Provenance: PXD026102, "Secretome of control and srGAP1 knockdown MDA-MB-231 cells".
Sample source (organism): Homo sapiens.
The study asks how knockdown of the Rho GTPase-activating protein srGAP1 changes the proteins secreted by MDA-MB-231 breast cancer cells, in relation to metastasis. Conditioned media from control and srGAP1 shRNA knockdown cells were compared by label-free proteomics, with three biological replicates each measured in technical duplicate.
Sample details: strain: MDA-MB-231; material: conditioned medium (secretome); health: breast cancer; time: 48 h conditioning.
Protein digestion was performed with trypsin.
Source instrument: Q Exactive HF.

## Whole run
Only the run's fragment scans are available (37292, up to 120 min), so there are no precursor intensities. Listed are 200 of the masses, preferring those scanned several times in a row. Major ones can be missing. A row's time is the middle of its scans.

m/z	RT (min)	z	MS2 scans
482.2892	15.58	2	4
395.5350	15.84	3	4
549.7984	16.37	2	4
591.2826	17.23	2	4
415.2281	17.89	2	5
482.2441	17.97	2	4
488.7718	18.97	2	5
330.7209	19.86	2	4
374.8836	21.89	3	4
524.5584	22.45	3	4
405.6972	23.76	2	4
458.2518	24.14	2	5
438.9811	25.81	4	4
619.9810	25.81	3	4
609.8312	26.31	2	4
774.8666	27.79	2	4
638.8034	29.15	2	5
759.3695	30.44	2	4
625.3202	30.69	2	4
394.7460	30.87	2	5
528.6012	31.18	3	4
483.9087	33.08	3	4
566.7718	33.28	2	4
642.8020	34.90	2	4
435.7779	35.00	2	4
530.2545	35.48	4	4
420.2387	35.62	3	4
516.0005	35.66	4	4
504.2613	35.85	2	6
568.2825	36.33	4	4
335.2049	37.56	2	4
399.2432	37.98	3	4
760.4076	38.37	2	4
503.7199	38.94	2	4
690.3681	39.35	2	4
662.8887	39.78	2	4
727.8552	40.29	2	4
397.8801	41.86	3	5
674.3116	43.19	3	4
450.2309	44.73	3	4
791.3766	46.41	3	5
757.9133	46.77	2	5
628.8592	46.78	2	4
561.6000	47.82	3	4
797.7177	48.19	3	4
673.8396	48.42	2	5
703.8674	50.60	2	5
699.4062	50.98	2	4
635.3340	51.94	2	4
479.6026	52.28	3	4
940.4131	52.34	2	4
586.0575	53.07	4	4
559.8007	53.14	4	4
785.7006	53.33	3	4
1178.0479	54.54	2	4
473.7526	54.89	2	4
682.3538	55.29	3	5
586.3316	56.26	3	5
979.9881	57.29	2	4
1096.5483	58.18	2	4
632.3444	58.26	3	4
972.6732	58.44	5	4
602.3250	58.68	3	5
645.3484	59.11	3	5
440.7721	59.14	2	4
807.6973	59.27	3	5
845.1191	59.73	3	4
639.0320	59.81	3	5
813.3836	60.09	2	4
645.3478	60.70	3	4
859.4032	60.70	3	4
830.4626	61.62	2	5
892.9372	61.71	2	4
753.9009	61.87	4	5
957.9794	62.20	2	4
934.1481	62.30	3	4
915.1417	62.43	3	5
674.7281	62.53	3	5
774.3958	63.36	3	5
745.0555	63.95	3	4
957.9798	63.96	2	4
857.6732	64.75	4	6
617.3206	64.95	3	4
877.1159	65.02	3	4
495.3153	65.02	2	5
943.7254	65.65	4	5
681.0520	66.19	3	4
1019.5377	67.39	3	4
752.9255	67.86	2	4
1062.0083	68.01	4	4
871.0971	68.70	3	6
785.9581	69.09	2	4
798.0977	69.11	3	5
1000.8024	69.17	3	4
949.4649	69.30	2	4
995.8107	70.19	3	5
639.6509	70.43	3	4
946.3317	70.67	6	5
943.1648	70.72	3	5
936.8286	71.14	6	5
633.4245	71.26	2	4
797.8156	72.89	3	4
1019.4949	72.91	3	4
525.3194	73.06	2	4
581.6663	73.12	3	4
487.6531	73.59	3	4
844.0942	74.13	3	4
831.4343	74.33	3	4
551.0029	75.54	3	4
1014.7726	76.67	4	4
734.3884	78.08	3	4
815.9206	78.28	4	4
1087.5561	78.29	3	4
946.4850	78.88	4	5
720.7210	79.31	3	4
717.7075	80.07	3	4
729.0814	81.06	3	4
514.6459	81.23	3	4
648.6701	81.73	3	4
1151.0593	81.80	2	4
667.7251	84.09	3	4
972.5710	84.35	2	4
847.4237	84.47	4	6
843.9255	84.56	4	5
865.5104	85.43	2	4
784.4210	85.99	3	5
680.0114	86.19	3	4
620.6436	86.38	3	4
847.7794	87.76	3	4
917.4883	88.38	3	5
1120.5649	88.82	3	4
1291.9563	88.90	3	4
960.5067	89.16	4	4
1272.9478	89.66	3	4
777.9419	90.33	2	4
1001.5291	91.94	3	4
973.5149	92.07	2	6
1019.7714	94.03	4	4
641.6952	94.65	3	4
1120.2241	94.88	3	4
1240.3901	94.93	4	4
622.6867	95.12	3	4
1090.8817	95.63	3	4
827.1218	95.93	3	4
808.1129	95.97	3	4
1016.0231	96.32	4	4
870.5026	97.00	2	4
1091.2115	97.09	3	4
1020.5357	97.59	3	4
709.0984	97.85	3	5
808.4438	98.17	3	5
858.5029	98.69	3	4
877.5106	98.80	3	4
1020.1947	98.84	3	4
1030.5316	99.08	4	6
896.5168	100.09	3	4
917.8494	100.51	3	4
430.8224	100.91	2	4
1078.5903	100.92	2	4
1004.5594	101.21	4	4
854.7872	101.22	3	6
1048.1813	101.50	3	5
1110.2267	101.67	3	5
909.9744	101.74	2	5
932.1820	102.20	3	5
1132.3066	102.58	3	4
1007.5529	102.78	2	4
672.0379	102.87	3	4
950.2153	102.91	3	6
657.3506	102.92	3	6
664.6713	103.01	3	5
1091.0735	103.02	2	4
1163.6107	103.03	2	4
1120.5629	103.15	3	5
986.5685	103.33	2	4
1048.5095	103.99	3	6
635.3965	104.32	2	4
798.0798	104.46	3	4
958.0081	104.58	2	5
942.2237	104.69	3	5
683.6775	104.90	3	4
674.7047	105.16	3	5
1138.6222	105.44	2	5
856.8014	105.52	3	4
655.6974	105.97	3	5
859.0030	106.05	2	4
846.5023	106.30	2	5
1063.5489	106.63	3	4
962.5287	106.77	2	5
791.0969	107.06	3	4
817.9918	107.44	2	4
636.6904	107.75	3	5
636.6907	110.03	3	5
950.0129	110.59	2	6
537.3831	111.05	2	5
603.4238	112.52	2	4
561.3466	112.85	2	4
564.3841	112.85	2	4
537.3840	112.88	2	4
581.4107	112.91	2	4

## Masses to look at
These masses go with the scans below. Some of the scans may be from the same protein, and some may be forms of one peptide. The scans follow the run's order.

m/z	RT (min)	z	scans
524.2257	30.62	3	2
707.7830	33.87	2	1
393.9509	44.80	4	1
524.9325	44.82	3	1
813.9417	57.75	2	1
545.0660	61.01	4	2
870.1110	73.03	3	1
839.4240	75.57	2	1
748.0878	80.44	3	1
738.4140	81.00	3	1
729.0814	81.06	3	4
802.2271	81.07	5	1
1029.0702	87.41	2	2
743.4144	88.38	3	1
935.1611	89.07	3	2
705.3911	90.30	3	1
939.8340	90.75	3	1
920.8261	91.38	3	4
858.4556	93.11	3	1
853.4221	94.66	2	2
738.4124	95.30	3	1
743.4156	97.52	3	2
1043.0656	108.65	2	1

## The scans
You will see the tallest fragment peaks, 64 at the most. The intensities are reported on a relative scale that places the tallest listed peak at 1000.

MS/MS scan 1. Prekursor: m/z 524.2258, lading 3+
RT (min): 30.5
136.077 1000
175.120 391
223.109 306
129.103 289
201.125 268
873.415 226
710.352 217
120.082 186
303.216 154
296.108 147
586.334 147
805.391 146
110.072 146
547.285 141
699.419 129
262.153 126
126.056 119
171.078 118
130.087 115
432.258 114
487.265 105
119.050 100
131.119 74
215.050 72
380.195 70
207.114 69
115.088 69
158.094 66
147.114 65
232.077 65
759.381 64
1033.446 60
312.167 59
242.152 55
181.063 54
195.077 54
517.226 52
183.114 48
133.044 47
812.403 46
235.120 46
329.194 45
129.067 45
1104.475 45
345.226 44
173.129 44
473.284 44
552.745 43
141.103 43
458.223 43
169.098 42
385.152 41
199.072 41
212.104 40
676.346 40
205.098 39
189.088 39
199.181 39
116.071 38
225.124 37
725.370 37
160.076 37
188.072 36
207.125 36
Fragment annotation:
* 133.044 = imm C(cam)
* 136.077 = imm Y
* 158.094 = y1-NH3
* 175.120 = y1
* 189.088 = a2
* 199.072 = b2-H2O
* 303.216 = y2
* 432.258 = y3
* 517.226 = y7 2+
* 547.285 = y4
* 552.745 = y8 2+
* 710.352 = y5
* 873.415 = y6
* 1033.446 = y7
* 1104.475 = y8
Candidates, best first: {"ESSYAC[+57.0215]YYDEKR": "very high, 99%"}
Source protein: Legumain (LGMN, Q99538)

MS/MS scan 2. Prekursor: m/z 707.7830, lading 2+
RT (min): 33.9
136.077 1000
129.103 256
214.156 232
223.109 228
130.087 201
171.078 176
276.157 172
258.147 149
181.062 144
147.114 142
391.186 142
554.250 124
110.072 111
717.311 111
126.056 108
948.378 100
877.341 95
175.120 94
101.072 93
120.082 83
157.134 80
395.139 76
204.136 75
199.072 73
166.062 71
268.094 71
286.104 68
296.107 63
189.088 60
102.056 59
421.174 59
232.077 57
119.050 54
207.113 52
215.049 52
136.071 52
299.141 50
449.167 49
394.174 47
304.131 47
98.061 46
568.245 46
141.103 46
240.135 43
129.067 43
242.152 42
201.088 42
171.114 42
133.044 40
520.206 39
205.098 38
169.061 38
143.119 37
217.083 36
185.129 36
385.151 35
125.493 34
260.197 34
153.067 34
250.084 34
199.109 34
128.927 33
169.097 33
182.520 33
Compared with scan 1, this peptide measures about 156.10 Da lighter. Shifted by that mass: scan 1's y2 to 147.114 (y1 here), y3 to 276.157 (y2 here), y4 to 391.186 (y3 here), y5 to 554.250 (y4 here), y6 to 717.311 (y5 here).
Fragment annotation:
* 102.056 = a1
* 129.103 = y1-H2O
* 130.087 = y1-NH3
* 133.044 = imm C(cam)
* 136.077 = imm Y
* 147.114 = y1
* 189.088 = a2
* 199.072 = b2-H2O
* 217.083 = b2
* 232.077 = int(AC[+57.0215])
* 258.147 = y2-H2O
* 276.157 = y2
* 286.104 = b3-H2O
* 391.186 = y3
* 395.139 = int(YAC[+57.0215])
* 449.167 = b4-H2O
* 520.206 = b5-H2O
* 554.250 = y4
* 717.311 = y5
* 877.341 = y6
* 948.378 = y7
Candidates, best first: {"ESSYAC[+57.0215]YYDEK": "very high, 99%"}
Source protein: Legumain (LGMN, Q99538)

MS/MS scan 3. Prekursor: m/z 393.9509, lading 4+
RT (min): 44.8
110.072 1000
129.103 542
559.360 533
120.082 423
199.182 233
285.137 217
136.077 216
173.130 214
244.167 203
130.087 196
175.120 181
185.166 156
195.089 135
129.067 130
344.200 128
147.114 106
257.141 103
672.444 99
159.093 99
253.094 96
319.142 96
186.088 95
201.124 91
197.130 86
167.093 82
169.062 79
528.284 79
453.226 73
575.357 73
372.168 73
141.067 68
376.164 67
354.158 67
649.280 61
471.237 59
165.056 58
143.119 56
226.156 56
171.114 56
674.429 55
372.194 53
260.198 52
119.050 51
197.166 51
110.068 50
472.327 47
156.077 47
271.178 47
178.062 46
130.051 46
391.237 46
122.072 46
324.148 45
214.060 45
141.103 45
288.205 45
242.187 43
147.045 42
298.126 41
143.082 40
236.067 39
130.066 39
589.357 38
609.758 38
Fragment annotation:
* 110.072 = imm H
* 136.077 = imm Y
* 242.187 = b2
* 319.142 = y2
* 376.164 = y3
* 471.237 = y4-H2O
* 609.758 = y10 2+
* 649.280 = y5
Candidates, best first: {"IKLSMDHVC[+57.0215]LGHY": "high, 90%"}
Source protein: Legumain (LGMN, Q99538)

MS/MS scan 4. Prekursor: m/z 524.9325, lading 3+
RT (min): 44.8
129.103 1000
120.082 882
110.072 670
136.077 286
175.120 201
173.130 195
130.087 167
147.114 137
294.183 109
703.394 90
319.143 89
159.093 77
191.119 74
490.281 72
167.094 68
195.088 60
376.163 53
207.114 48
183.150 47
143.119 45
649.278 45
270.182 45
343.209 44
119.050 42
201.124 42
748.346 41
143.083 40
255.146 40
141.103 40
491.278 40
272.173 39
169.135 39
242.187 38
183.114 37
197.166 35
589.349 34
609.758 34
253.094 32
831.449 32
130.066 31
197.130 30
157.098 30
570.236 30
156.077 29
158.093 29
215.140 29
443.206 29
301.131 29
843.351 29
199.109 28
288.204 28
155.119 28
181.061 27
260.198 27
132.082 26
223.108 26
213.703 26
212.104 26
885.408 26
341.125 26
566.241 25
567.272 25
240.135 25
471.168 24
Same neutral mass as scan 3, in a different charge state and at about the same time. The peaks in common include scan 3's b2, y2, y3, y5 and y10 2+.
Fragment annotation:
* 110.072 = imm H
* 136.077 = imm Y
* 169.135 = b3-H2O 2+
* 242.187 = b2
* 301.131 = y2-H2O
* 319.143 = y2
* 376.163 = y3
* 443.206 = y7 2+
* 471.168 = int(SMDH)
* 566.241 = y9 2+
* 609.758 = y10 2+
* 649.278 = y5
* 748.346 = y6
* 885.408 = y7
Candidates, best first: {"IKLSMDHVC[+57.0215]LGHY": "very high, 99%"}
Source protein: Legumain (LGMN, Q99538)

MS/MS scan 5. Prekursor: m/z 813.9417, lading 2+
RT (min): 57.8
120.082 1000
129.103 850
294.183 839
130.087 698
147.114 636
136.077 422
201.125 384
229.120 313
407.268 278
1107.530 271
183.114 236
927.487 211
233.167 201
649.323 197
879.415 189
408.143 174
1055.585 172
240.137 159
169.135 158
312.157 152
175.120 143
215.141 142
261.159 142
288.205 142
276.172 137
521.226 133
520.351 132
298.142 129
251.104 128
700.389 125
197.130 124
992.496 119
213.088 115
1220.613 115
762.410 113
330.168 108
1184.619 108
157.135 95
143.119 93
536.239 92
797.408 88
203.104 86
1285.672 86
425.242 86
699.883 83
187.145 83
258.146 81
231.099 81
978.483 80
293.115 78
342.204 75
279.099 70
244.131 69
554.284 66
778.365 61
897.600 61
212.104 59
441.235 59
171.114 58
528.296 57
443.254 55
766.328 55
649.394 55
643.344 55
Fragment annotation:
* 120.082 = imm F
* 129.103 = y1-H2O
* 130.087 = y1-NH3
* 136.077 = imm Y
* 147.114 = y1
* 187.145 = int(LT-CO)
* 197.130 = int(LT-H2O)
* 201.125 = a2
* 203.104 = int(TE-CO)
* 213.088 = int(TE-H2O)
* 215.141 = int(LT)
* 229.120 = b2
* 231.099 = int(TE)
* 240.137 = int(EK-H2O)
* 244.131 = int(KD)
* 251.104 = int(DY-CO)
* 258.146 = int(EK)
* 276.172 = y2-H2O
* 279.099 = int(DY)
* 293.115 = int(YE)
* 294.183 = y2
* 312.157 = int(DLT-H2O)
* 330.168 = int(DLT)
* 342.204 = b3
* 407.268 = y3
* 408.143 = int(DYE)
* 425.242 = b4-H2O
* 443.254 = b4
* 520.351 = y4
* 521.226 = int(DYEI)
* 528.296 = y8 2+
* 536.239 = int(EKDY)
* 554.284 = b5-H2O
* 643.344 = y10 2+
* 649.394 = y5
* 699.883 = y11 2+
* 700.389 = b6
* 797.408 = b7-H2O
* 927.487 = y7
* 978.483 = b8
* 1055.585 = y8
* 1107.530 = b9
* 1184.619 = y9
* 1220.613 = b10
* 1285.672 = y10
Candidates, best first: {"LDLTEKDYEILFK": "very high, 99%"}
Source protein: Gamma-glutamyl hydrolase (GGH, Q92820)

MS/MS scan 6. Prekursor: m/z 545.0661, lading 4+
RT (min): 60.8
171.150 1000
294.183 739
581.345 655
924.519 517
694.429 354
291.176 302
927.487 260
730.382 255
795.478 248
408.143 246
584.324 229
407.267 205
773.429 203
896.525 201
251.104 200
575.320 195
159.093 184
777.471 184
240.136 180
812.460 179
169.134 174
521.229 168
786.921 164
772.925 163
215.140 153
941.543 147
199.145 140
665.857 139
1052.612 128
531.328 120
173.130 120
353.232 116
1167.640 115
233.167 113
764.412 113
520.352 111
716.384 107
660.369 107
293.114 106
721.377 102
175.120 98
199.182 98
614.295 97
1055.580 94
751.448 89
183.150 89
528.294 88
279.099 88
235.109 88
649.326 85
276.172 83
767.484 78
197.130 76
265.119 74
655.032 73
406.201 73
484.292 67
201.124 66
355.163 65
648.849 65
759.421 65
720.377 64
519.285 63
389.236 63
Against scan 5, this peptide measures about 550.37 Da heavier. The peaks in common include that scan's y2, y3, y4, y7, y8 and y8 2+.
Fragment annotation:
* 171.150 = a2
* 199.145 = b2
* 276.172 = y2-H2O
* 294.183 = y2
* 353.232 = int(PVR)
* 406.201 = int(YEI)
* 407.267 = y3
* 408.143 = int(DYE)
* 484.292 = int(VRLD)
* 519.285 = y8-H2O 2+
* 520.352 = y4
* 521.229 = int(DYEI)
* 528.294 = y8 2+
* 581.345 = int(PVRLD)
* 660.369 = y16 3+
* 694.429 = int(PVRLDL)
* 812.460 = y6
* 927.487 = y7
* 1055.580 = y8
Candidates, best first: {"VVPVRLDLTEKDYEILFK": "high, 90%"}
Source protein: Gamma-glutamyl hydrolase (GGH, Q92820)

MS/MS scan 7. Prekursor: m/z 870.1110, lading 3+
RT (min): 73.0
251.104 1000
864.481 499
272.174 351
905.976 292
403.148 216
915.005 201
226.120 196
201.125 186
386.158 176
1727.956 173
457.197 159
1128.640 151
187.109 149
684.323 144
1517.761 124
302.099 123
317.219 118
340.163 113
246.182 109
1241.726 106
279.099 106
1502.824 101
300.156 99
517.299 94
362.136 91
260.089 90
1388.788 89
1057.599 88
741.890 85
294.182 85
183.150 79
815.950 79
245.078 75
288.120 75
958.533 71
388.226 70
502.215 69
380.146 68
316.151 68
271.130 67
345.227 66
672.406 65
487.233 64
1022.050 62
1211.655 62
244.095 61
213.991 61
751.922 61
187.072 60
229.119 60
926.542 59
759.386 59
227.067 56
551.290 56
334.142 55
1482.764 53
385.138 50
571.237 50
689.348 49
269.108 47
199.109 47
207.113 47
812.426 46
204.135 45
Fragment annotation:
* 187.072 = int(GE)
* 199.109 = int(TP)
* 201.125 = int(VT)
* 226.120 = int(PQ)
* 227.067 = int(ED-H2O)
* 244.095 = int(GDA)
* 245.078 = int(ED)
* 246.182 = y2
* 251.104 = a2
* 279.099 = b2
* 288.120 = int(TGE)
* 300.156 = int(EAV)
* 302.099 = int(GED)
* 316.151 = int(DVT)
* 317.219 = y3
* 340.163 = int(PQN)
* 362.136 = b3-H2O
* 380.146 = b3
* 403.148 = int(TGED)
* 487.233 = int(PQNF)
* 517.299 = y5
* 689.348 = y7
* 751.922 = y14 2+
* 815.950 = y15 2+
* 864.481 = y16 2+
* 915.005 = y17 2+
* 958.533 = y9
* 1022.050 = y19 2+
* 1057.599 = y10
* 1128.640 = y11
* 1241.726 = y12
* 1388.788 = y13
* 1502.824 = y14
* 1727.956 = y16
Candidates, best first: {"DYTGEDVTPQNFLAVLRGDAEAVK": "very high, 99%"}
Source protein: Legumain (LGMN, Q99538)

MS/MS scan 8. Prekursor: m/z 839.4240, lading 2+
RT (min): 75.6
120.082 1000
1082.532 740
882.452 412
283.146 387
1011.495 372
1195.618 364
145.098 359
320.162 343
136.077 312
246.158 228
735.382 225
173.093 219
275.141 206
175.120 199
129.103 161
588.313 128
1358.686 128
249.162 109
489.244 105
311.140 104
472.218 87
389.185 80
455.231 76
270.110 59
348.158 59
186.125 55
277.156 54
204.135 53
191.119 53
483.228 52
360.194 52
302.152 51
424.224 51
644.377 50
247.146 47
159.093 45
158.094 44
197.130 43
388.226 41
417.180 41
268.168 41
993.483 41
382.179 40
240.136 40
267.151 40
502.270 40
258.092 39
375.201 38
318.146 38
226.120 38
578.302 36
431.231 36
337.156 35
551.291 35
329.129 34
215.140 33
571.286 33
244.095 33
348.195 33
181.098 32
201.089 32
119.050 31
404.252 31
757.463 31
Fragment annotation:
* 120.082 = imm F
* 136.077 = imm Y
* 145.098 = a2
* 158.094 = y1-NH3
* 173.093 = b2
* 175.120 = y1
* 201.089 = int(AE)
* 244.095 = int(NE)
* 246.158 = y2
* 247.146 = int(FV)
* 249.162 = int(YL-CO)
* 277.156 = int(YL)
* 283.146 = int(FY-CO)
* 302.152 = b3-H2O
* 311.140 = int(FY)
* 320.162 = b3
* 348.158 = int(AEF)
* 348.195 = int(YLA)
* 375.201 = y3
* 382.179 = int(AFY)
* 424.224 = int(FYL)
* 455.231 = a4
* 472.218 = y4-NH3
* 483.228 = b4
* 489.244 = y4
* 571.286 = y5-NH3
* 578.302 = b5-H2O
* 588.313 = y5
* 735.382 = y6
* 882.452 = y7
* 993.483 = y8-H2O
* 1011.495 = y8
* 1082.532 = y9
* 1195.618 = y10
* 1358.686 = y11
Candidates, best first: {"TAFYLAEFFVNEAR": "very high, 99%"}
Source protein: Gamma-glutamyl hydrolase (GGH, Q92820)

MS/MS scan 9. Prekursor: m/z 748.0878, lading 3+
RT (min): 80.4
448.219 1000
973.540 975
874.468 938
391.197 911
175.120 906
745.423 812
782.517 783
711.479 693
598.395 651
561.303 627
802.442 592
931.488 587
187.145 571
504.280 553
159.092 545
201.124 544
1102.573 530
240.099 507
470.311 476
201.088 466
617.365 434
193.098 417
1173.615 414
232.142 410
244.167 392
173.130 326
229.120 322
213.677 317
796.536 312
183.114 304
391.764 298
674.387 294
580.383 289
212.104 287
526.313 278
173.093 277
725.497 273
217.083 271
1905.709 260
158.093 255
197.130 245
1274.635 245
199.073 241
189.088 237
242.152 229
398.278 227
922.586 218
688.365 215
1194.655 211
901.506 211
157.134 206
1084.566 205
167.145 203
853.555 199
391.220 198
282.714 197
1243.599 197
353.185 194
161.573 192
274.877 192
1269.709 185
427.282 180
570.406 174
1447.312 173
Fragment annotation:
* 158.093 = y1-NH3
* 173.093 = int(EA-CO)
* 173.130 = int(SL-CO)
* 175.120 = y1
* 183.114 = int(SL-H2O)
* 189.088 = int(SE-CO)
* 199.073 = int(SE-H2O)
* 201.088 = int(EA)
* 201.124 = int(SL)
* 217.083 = int(SE)
* 229.120 = int(EV)
* 242.152 = int(QL)
* 391.197 = y3
* 391.764 = b7 2+
* 398.278 = b3
* 427.282 = b8 2+
* 504.280 = y4
* 526.313 = b10-H2O 2+
* 580.383 = b5-H2O
* 598.395 = b5
* 617.365 = y5
* 711.479 = b6
* 745.423 = y6
* 782.517 = b7
* 853.555 = b8
* 874.468 = y7
* 922.586 = b9-H2O
* 973.540 = y8
* 1084.566 = y9-H2O
* 1102.573 = y9
* 1173.615 = y10
* 1269.709 = b12
Candidates, best first: {"[+57.0215]-KIVSLLAASEAEVEQLLSER": "moderate, 65%", "K[+57.0215]IVSLLAASEAEVEQLLSER": "very low, 10%"}
The doubt is over which residue is modified.
Source protein: Legumain (LGMN, Q99538), if the peptide is right

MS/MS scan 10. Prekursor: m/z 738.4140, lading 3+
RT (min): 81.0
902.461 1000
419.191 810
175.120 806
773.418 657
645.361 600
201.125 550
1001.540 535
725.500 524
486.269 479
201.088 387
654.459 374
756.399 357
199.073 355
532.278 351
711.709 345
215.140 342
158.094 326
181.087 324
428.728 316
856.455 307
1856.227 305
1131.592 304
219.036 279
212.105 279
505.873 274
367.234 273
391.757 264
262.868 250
Fragment annotation:
* 158.094 = y1-NH3
* 175.120 = y1
* 201.088 = int(EA)
* 201.125 = int(SL)
* 419.191 = y3
* 532.278 = y4
* 645.361 = y5
* 654.459 = b6
* 725.500 = b7
* 756.399 = y6-NH3
* 773.418 = y6
* 902.461 = y7
* 1001.540 = y8
Candidates, best first: {"KIVSLLAASEAEVEQLLS[+27.9949]ER": "low, 40%"}
Source protein: Legumain (LGMN, Q99538), if the peptide is right

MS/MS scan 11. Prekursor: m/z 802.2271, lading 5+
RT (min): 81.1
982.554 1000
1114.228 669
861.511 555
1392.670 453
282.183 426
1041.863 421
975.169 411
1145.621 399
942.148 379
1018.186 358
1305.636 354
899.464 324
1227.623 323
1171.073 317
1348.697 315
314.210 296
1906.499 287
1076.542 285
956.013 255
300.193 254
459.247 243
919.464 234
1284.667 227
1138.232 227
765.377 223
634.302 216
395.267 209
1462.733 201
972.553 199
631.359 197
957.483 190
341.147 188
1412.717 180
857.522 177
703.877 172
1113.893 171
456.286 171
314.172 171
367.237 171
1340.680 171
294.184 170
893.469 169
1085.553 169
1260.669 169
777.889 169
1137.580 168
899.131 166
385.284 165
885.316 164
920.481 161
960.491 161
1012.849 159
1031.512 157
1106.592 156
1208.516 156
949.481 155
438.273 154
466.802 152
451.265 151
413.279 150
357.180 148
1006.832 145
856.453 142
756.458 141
Fragment annotation:
* 282.183 = b3-H2O
* 300.193 = b3
* 314.172 = int(EAL)
* 314.210 = int(SLL)
* 357.180 = int(VEQ)
* 385.284 = a4
* 395.267 = b4-H2O
* 413.279 = b4
* 459.247 = y3
* 756.458 = y6
* 765.377 = y12 2+
* 856.453 = y22 3+
* 899.131 = y23 3+
* 899.464 = y23 3+ isotope
* 942.148 = y24 3+
* 949.481 = y16 2+
* 975.169 = y25 3+
* 982.554 = y8
* 1018.186 = y26 3+
* 1041.863 = y27 3+
* 1113.893 = y29 3+
* 1137.580 = y30 3+
* 1145.621 = y9
* 1171.073 = y20 2+
* 1227.623 = y21 2+
* 1305.636 = y10
* 1392.670 = y11
* 1412.717 = y24 2+
Candidates, best first: {"IVSLLAASEAEVEQLLSERAPLTGHSC[+57.0215]YPEALLHFR": "very high, 99%"}
Source protein: Legumain (LGMN, Q99538)

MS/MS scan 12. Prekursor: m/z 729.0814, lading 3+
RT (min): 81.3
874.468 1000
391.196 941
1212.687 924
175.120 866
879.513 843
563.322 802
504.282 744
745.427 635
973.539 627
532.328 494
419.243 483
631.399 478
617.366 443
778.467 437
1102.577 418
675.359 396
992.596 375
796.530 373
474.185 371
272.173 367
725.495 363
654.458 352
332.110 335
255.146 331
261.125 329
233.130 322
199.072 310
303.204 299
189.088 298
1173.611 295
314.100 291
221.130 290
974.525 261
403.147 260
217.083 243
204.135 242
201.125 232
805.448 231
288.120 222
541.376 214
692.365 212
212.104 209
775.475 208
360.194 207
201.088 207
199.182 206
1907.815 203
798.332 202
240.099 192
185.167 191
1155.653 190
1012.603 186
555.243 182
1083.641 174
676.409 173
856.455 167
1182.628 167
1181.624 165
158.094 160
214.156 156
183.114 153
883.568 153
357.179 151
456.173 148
Fragment annotation:
* 158.094 = y1-NH3
* 175.120 = y1
* 183.114 = int(SL-H2O)
* 189.088 = int(SE-CO)
* 199.072 = int(SE-H2O)
* 201.088 = int(EA)
* 201.125 = int(SL)
* 217.083 = int(SE)
* 288.120 = int(ASE)
* 357.179 = int(VEQ)
* 391.196 = y3
* 504.282 = y4
* 541.376 = b5
* 617.366 = y5
* 654.458 = b6
* 725.495 = b7
* 745.427 = y6
* 796.530 = b8
* 856.455 = y7-H2O
* 874.468 = y7
* 883.568 = b9
* 973.539 = y8
* 1012.603 = b10
* 1083.641 = b11
* 1102.577 = y9
* 1173.611 = y10
* 1212.687 = b12
Candidates, best first: {"KIVSLLAASEAEVEQLLSER": "very high, 99%"}
Source protein: Legumain (LGMN, Q99538)

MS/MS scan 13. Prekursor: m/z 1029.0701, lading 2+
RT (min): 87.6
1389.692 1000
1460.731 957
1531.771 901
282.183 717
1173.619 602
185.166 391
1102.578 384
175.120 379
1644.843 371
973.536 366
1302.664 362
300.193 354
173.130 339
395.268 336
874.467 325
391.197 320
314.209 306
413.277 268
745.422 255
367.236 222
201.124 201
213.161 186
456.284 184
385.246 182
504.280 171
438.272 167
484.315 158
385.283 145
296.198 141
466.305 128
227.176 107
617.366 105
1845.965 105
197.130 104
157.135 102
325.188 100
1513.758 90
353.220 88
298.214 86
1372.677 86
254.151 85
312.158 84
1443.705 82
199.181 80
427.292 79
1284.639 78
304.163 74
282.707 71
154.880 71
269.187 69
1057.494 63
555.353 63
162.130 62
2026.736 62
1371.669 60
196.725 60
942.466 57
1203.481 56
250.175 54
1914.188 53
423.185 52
Against scan 12, the neutral mass is about 128.10 Da lighter. Shared peaks include scan 12's y3, y4, y5, y6, y7, y8, y9 and y10. Shifted by that mass: that scan's b5 to 413.277 (b4 here).
Fragment annotation:
* 173.130 = int(SL-CO)
* 175.120 = y1
* 185.166 = a2
* 199.181 = int(LL-CO)
* 201.124 = int(SL)
* 213.161 = b2
* 227.176 = int(LL)
* 282.183 = b3-H2O
* 296.198 = int(SLL-H2O)
* 298.214 = int(LLA)
* 300.193 = b3
* 304.163 = y2
* 314.209 = int(SLL)
* 385.246 = int(SLLA)
* 385.283 = a4
* 391.197 = y3
* 395.268 = b4-H2O
* 413.277 = b4
* 504.280 = y4
* 617.366 = y5
* 745.422 = y6
* 874.467 = y7
* 973.536 = y8
* 1102.578 = y9
* 1173.619 = y10
* 1284.639 = y11-H2O
* 1302.664 = y11
* 1372.677 = y12-NH3
* 1389.692 = y12
* 1443.705 = y13-NH3
* 1460.731 = y13
* 1513.758 = y14-H2O
* 1531.771 = y14
* 1644.843 = y15
Candidates, best first: {"IVSLLAASEAEVEQLLSER": "very high, 99%"}
Source protein: Legumain (LGMN, Q99538)

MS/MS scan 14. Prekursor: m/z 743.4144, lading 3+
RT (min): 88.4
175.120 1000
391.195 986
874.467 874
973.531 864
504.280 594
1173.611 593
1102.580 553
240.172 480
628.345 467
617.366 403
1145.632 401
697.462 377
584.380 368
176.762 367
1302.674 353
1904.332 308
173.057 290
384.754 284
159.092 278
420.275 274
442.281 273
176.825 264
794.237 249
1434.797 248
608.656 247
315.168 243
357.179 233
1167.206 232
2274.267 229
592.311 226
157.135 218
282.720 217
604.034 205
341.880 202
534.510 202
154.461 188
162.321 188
Against scan 12, the neutral mass is about 43.00 Da heavier. Recurring here: scan 12's y1, y3, y4, y5, y7, y8, y9 and y10. Shifted by that mass: that scan's b5 to 584.380, b6 to 697.462.
Fragment annotation:
* 175.120 = y1
* 357.179 = int(VEQ)
* 384.754 = b7 2+
* 391.195 = y3
* 420.275 = b8 2+
* 504.280 = y4
* 584.380 = b5
* 617.366 = y5
* 628.345 = b12 2+
* 697.462 = b6
* 874.467 = y7
* 973.531 = y8
* 1102.580 = y9
* 1173.611 = y10
* 1302.674 = y11
Candidates, best first: {"[+43.0058]-KIVSLLAASEAEVEQLLSER": "high, 90%"}
Source protein: Legumain (LGMN, Q99538)

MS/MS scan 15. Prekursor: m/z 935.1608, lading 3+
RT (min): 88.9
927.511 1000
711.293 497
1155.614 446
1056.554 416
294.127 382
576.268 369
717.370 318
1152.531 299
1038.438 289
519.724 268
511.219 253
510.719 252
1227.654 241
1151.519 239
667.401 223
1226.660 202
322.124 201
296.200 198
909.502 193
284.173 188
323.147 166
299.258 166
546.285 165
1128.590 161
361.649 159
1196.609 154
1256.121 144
Fragment annotation:
* 284.173 = y2
* 294.127 = a2
* 322.124 = b2
* 667.401 = int(PTELLL)
* 711.293 = b5
* 717.370 = y6
* 909.502 = y8-H2O
* 927.511 = y8
* 1038.438 = b8
* 1056.554 = y9
* 1151.519 = b9
* 1152.531 = b9 isotope
* 1155.614 = y10
* 1226.660 = y11
* 1227.654 = y11 isotope
Candidates, best first: {"[+43.0058]-MFQNFPTELLLSLAVEPLTANFHK": "low, 40%"}
Source protein: Gamma-glutamyl hydrolase (GGH, Q92820), if the peptide is right

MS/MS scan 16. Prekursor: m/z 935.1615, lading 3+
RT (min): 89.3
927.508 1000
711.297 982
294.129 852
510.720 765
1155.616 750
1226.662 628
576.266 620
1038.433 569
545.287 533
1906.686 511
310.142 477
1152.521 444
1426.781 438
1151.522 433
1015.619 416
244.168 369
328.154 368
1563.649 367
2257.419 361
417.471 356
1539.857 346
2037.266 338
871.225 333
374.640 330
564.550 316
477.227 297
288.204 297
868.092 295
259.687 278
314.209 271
Fragment annotation:
* 294.129 = a2
* 310.142 = int(PTE-H2O)
* 314.209 = int(LLS)
* 328.154 = int(PTE)
* 545.287 = y4
* 711.297 = b5
* 927.508 = y8
* 1038.433 = b8
* 1151.522 = b9
* 1152.521 = b9 isotope
* 1155.616 = y10
* 1226.662 = y11
* 1426.781 = y13
* 1539.857 = y14
Candidates, best first: {"[+43.0058]-MFQNFPTELLLSLAVEPLTANFHK": "very low, 30%"}
Source protein: Gamma-glutamyl hydrolase (GGH, Q92820), if the peptide is right

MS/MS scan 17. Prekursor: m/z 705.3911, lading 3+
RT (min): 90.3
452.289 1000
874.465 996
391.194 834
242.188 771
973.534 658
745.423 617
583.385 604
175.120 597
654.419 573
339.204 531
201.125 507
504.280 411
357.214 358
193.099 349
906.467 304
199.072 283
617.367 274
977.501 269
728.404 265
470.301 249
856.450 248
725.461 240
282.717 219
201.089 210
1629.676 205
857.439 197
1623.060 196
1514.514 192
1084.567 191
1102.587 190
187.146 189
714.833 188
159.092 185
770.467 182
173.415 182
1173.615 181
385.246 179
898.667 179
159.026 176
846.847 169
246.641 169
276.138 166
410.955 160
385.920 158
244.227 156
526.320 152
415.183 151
Relative to scan 13, this peptide measures about 57.03 Da heavier. Shared peaks include scan 13's y3, y4, y5, y6, y7, y8, y9 and y10. Moved by the same mass: that scan's b3 to 357.214, b4 to 470.301.
Fragment annotation:
* 175.120 = y1
* 201.089 = int(EA)
* 201.125 = int(SL)
* 242.188 = a2
* 339.204 = b3-H2O
* 357.214 = b3
* 385.246 = int(SLLA)
* 391.194 = y3
* 452.289 = b4-H2O
* 470.301 = b4
* 504.280 = y4
* 583.385 = b5
* 617.367 = y5
* 654.419 = b6
* 725.461 = b7
* 728.404 = y6-NH3
* 745.423 = y6
* 856.450 = y7-H2O
* 857.439 = y7-NH3
* 874.465 = y7
* 973.534 = y8
* 1084.567 = y9-H2O
* 1102.587 = y9
* 1173.615 = y10
Candidates, best first: {"[+57.0215]-IVSLLAASEAEVEQLLSER": "moderate, 75%"}
Source protein: Legumain (LGMN, Q99538), if the peptide is right

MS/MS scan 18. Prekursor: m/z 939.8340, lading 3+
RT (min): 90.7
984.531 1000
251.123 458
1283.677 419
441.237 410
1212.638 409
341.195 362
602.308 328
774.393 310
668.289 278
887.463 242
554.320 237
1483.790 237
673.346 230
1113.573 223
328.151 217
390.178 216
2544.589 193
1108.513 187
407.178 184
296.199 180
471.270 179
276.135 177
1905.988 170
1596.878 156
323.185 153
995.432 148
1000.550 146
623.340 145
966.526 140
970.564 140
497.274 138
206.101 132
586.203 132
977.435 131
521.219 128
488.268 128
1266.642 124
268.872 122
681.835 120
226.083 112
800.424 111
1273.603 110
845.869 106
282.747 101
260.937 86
Fragment annotation:
* 251.123 = a2
* 276.135 = int(FQ)
* 323.185 = y2-H2O
* 328.151 = int(PTE)
* 341.195 = y2
* 390.178 = int(FQN)
* 407.178 = b3
* 441.237 = int(PTEL)
* 488.268 = y3
* 497.274 = int(PLTAN)
* 521.219 = b4
* 554.320 = int(PTELL)
* 602.308 = y4
* 668.289 = b5
* 673.346 = y5
* 774.393 = y6
* 966.526 = y8-H2O
* 984.531 = y8
* 995.432 = b8
* 1108.513 = b9
* 1113.573 = y9
* 1212.638 = y10
* 1266.642 = y11-NH3
* 1283.677 = y11
* 1483.790 = y13
* 1596.878 = y14
Candidates, best first: {"MFQNFPTELLLSLAVEPLTANFH[+57.0215]K": "moderate, 75%"}
Source protein: Gamma-glutamyl hydrolase (GGH, Q92820), if the peptide is right

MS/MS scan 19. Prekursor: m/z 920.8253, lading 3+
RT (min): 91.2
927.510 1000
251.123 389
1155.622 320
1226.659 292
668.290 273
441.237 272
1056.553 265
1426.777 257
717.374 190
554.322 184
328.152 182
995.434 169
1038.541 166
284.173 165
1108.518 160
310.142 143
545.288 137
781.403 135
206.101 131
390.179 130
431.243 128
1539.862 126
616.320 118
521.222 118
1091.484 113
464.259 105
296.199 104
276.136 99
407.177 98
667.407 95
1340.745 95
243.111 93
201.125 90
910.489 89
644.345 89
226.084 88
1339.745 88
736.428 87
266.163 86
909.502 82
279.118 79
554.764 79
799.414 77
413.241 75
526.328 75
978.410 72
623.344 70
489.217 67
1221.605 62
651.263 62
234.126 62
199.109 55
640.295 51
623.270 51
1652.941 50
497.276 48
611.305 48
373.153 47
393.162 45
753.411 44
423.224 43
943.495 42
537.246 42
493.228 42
Fragment annotation:
* 199.109 = int(PT)
* 201.125 = int(LS)
* 243.111 = int(QN)
* 251.123 = a2
* 266.163 = y2-H2O
* 276.136 = int(FQ)
* 279.118 = b2
* 284.173 = y2
* 310.142 = int(PTE-H2O)
* 328.152 = int(PTE)
* 390.179 = int(FQN)
* 407.177 = b3
* 413.241 = int(LAVE)
* 431.243 = y3
* 441.237 = int(PTEL)
* 464.259 = y8 2+
* 493.228 = a4
* 497.276 = int(PLTAN)
* 521.222 = b4
* 537.246 = int(FQNF)
* 545.288 = y4
* 554.322 = int(PTELL)
* 616.320 = y5
* 640.295 = a5
* 644.345 = int(PLTANF)
* 651.263 = b5-NH3
* 667.407 = int(PTELLL)
* 668.290 = b5
* 717.374 = y6
* 909.502 = y8-H2O
* 910.489 = y8-NH3
* 927.510 = y8
* 978.410 = b8-NH3
* 995.434 = b8
* 1038.541 = y9-H2O
* 1056.553 = y9
* 1091.484 = b9-NH3
* 1108.518 = b9
* 1155.622 = y10
* 1221.605 = b10
* 1226.659 = y11
* 1339.745 = y12
* 1340.745 = y12 isotope
* 1426.777 = y13
* 1539.862 = y14
* 1652.941 = y15
Candidates, best first: {"MFQNFPTELLLSLAVEPLTANFHK": "very high, 99%"}
Source protein: Gamma-glutamyl hydrolase (GGH, Q92820)

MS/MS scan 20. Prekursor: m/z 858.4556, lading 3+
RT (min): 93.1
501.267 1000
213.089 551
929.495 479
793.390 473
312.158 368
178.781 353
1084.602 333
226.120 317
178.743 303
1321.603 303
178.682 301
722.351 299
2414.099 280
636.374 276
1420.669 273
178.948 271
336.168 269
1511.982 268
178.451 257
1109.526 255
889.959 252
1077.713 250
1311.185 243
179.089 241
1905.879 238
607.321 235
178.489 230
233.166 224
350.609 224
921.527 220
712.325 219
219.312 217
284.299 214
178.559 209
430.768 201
Fragment annotation:
* 312.158 = int(PDV)
* 336.168 = b3
* 607.321 = b6
* 636.374 = y6
* 722.351 = b7
* 793.390 = b8
* 1109.526 = b11
* 1321.603 = b13
* 1420.669 = b14
Candidates, best first: {"[+27.9949]-GIHSAIDASQTPDVVFASILAAFSK": "very low, 35%"}
Source protein: Adenylate kinase 2, mitochondrial (AK2, P54819), if the peptide is right

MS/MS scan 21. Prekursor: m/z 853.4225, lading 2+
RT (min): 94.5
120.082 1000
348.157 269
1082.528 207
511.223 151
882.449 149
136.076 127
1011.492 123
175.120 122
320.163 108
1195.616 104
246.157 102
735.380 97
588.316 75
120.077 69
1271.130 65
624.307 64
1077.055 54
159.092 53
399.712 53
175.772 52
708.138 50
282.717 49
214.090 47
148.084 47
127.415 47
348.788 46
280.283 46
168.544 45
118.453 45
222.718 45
Compared with scan 8, this peptide measures about 28.00 Da heavier. Recurring here: that scan's y1, y2, y5, y6, y7, y8, y9 and y10. Moved by the same mass: that scan's b3 to 348.157, b4 to 511.223.
Fragment annotation:
* 120.082 = imm F
* 136.076 = imm Y
* 175.120 = y1
* 246.157 = y2
* 320.163 = a3
* 348.157 = b3
* 511.223 = b4
* 588.316 = y5
* 624.307 = b5
* 735.380 = y6
* 882.449 = y7
* 1011.492 = y8
* 1082.528 = y9
* 1195.616 = y10
Candidates, best first: {"[+27.9949]-TAFYLAEFFVNEAR": "high, 85%"}
Source protein: Gamma-glutamyl hydrolase (GGH, Q92820)

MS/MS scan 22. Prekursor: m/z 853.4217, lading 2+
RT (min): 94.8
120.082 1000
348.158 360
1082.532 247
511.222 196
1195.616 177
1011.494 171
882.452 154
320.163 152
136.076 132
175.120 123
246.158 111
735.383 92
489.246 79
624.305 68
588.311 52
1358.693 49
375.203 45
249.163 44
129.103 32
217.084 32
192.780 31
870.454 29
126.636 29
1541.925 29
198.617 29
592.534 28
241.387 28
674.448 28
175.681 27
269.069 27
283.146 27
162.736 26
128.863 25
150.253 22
Same precursor as scan 21 and at about the same time. The peaks in common include scan 21's y1, y2, y5, y6, y7, y8, y9 and y10.
Fragment annotation:
* 120.082 = imm F
* 136.076 = imm Y
* 175.120 = y1
* 246.158 = y2
* 320.163 = a3
* 348.158 = b3
* 375.203 = y3
* 489.246 = y4
* 511.222 = b4
* 588.311 = y5
* 624.305 = b5
* 735.383 = y6
* 882.452 = y7
* 1011.494 = y8
* 1082.532 = y9
* 1195.616 = y10
* 1358.693 = y11
Candidates, best first: {"[+27.9949]-TAFYLAEFFVNEAR": "high, 90%"}
Source protein: Gamma-glutamyl hydrolase (GGH, Q92820)

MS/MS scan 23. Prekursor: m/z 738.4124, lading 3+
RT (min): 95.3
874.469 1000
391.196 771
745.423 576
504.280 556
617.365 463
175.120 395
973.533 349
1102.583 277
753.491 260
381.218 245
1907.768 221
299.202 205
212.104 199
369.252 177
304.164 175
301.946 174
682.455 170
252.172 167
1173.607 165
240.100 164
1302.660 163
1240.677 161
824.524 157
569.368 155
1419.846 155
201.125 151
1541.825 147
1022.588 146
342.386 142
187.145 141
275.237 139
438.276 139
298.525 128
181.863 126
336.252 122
Compared with scan 12, the neutral mass is about 27.99 Da heavier. Recurring here: scan 12's y3, y4, y5, y6, y7, y8, y9 and y10. Moved by the same mass: that scan's b5 to 569.368, b6 to 682.455, b7 to 753.491, b8 to 824.524, b12 to 1240.677.
Fragment annotation:
* 175.120 = y1
* 201.125 = int(SL)
* 252.172 = b2-H2O
* 304.164 = y2
* 369.252 = b3
* 391.196 = y3
* 438.276 = b4-H2O
* 504.280 = y4
* 569.368 = b5
* 617.365 = y5
* 682.455 = b6
* 745.423 = y6
* 753.491 = b7
* 824.524 = b8
* 874.469 = y7
* 973.533 = y8
* 1022.588 = b10-H2O
* 1102.583 = y9
* 1173.607 = y10
* 1240.677 = b12
* 1302.660 = y11
Candidates, best first: {"[+27.9949]-KIVSLLAASEAEVEQLLSER": "high, 90%"}
Source protein: Legumain (LGMN, Q99538)

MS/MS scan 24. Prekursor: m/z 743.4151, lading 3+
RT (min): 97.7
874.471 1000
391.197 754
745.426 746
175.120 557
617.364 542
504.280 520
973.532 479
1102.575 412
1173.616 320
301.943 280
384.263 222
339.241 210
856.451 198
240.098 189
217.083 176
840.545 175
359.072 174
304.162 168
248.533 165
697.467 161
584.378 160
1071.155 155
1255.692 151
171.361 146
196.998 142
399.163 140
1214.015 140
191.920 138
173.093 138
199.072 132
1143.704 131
The same precursor as scan 14, but 9 min later. Recurring here: that scan's y1, y3, y4, y5, y7, y8, y9 and y10.
Fragment annotation:
* 175.120 = y1
* 199.072 = int(SE-H2O)
* 217.083 = int(SE)
* 304.162 = y2
* 384.263 = b3
* 391.197 = y3
* 504.280 = y4
* 584.378 = b5
* 617.364 = y5
* 697.467 = b6
* 745.426 = y6
* 856.451 = y7-H2O
* 874.471 = y7
* 973.532 = y8
* 1102.575 = y9
* 1173.616 = y10
* 1255.692 = b12
Candidates, best first: {"[+43.0058]-KIVSLLAASEAEVEQLLSER": "high, 90%"}
Source protein: Legumain (LGMN, Q99538)

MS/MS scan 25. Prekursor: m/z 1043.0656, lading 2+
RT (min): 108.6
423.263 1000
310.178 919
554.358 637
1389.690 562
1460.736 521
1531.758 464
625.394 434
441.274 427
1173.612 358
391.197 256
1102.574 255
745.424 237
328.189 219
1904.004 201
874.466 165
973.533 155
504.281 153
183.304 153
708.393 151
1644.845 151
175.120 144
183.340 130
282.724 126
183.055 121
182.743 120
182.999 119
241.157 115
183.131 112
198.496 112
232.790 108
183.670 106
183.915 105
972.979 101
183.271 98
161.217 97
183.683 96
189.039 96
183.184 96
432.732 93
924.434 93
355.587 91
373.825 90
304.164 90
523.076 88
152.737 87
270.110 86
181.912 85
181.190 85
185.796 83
Compared with scan 13, this peptide measures about 27.99 Da heavier. The peaks in common include scan 13's y7, y8, y9, y10, y12, y13, y14 and y15. Moved by the same mass: that scan's b2 to 241.157, b3 to 328.189, b4 to 441.274.
Fragment annotation:
* 175.120 = y1
* 241.157 = b2
* 304.164 = y2
* 310.178 = b3-H2O
* 328.189 = b3
* 391.197 = y3
* 423.263 = b4-H2O
* 441.274 = b4
* 504.281 = y4
* 554.358 = b5
* 625.394 = b6
* 745.424 = y6
* 874.466 = y7
* 973.533 = y8
* 1102.574 = y9
* 1173.612 = y10
* 1389.690 = y12
* 1460.736 = y13
* 1531.758 = y14
* 1644.845 = y15
Candidates, best first: {"[+27.9949]-IVSLLAASEAEVEQLLSER": "high, 90%"}
Source protein: Legumain (LGMN, Q99538)

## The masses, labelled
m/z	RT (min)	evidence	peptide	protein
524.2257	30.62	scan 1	ESSYAC[+57.0215]YYDEKR	LGMN
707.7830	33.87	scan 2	ESSYAC[+57.0215]YYDEK	LGMN
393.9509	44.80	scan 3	IKLSMDHVC[+57.0215]LGHY	LGMN
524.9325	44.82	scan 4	IKLSMDHVC[+57.0215]LGHY	LGMN
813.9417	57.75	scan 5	LDLTEKDYEILFK	GGH
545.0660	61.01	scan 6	VVPVRLDLTEKDYEILFK	GGH
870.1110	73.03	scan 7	DYTGEDVTPQNFLAVLRGDAEAVK	LGMN
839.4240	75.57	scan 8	TAFYLAEFFVNEAR	GGH
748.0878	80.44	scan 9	[+57.0215]-KIVSLLAASEAEVEQLLSER (uncertain)	LGMN, if the peptide is right
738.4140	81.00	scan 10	KIVSLLAASEAEVEQLLS[+27.9949]ER (only a guess)	LGMN, if the peptide is right
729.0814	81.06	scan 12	KIVSLLAASEAEVEQLLSER	LGMN
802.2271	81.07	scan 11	IVSLLAASEAEVEQLLSERAPLTGHSC[+57.0215]YPEALLHFR	LGMN
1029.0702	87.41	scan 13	IVSLLAASEAEVEQLLSER	LGMN
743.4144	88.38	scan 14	[+43.0058]-KIVSLLAASEAEVEQLLSER	LGMN
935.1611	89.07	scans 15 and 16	[+43.0058]-MFQNFPTELLLSLAVEPLTANFHK (only a guess)	GGH, if the peptide is right
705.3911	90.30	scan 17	[+57.0215]-IVSLLAASEAEVEQLLSER (uncertain)	LGMN, if the peptide is right
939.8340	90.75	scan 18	MFQNFPTELLLSLAVEPLTANFH[+57.0215]K (uncertain)	GGH, if the peptide is right
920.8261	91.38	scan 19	MFQNFPTELLLSLAVEPLTANFHK	GGH
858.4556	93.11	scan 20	[+27.9949]-GIHSAIDASQTPDVVFASILAAFSK (only a guess)	AK2, if the peptide is right
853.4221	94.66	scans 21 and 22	[+27.9949]-TAFYLAEFFVNEAR	GGH
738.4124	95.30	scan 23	[+27.9949]-KIVSLLAASEAEVEQLLSER	LGMN
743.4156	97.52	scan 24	[+43.0058]-KIVSLLAASEAEVEQLLSER	LGMN
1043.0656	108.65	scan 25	[+27.9949]-IVSLLAASEAEVEQLLSER	LGMN

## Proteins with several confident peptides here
- Scans 1, 2, 3, 4, 7, 11, 12, 13, 14, 23, 24 and 25: 7 peptides of Legumain (LGMN, Q99538). These scans cover residues 102-125, 214-225, 351-387 and 421-433 of its 433 residues. Scans 9, 10 and 17 may belong here too.
- Scans 5, 6, 8, 19, 21 and 22: 4 peptides of Gamma-glutamyl hydrolase (GGH, Q92820). These scans cover residues 71-88, 173-196 and 267-280 of its 318 residues. Scans 15, 16 and 18 may belong here too.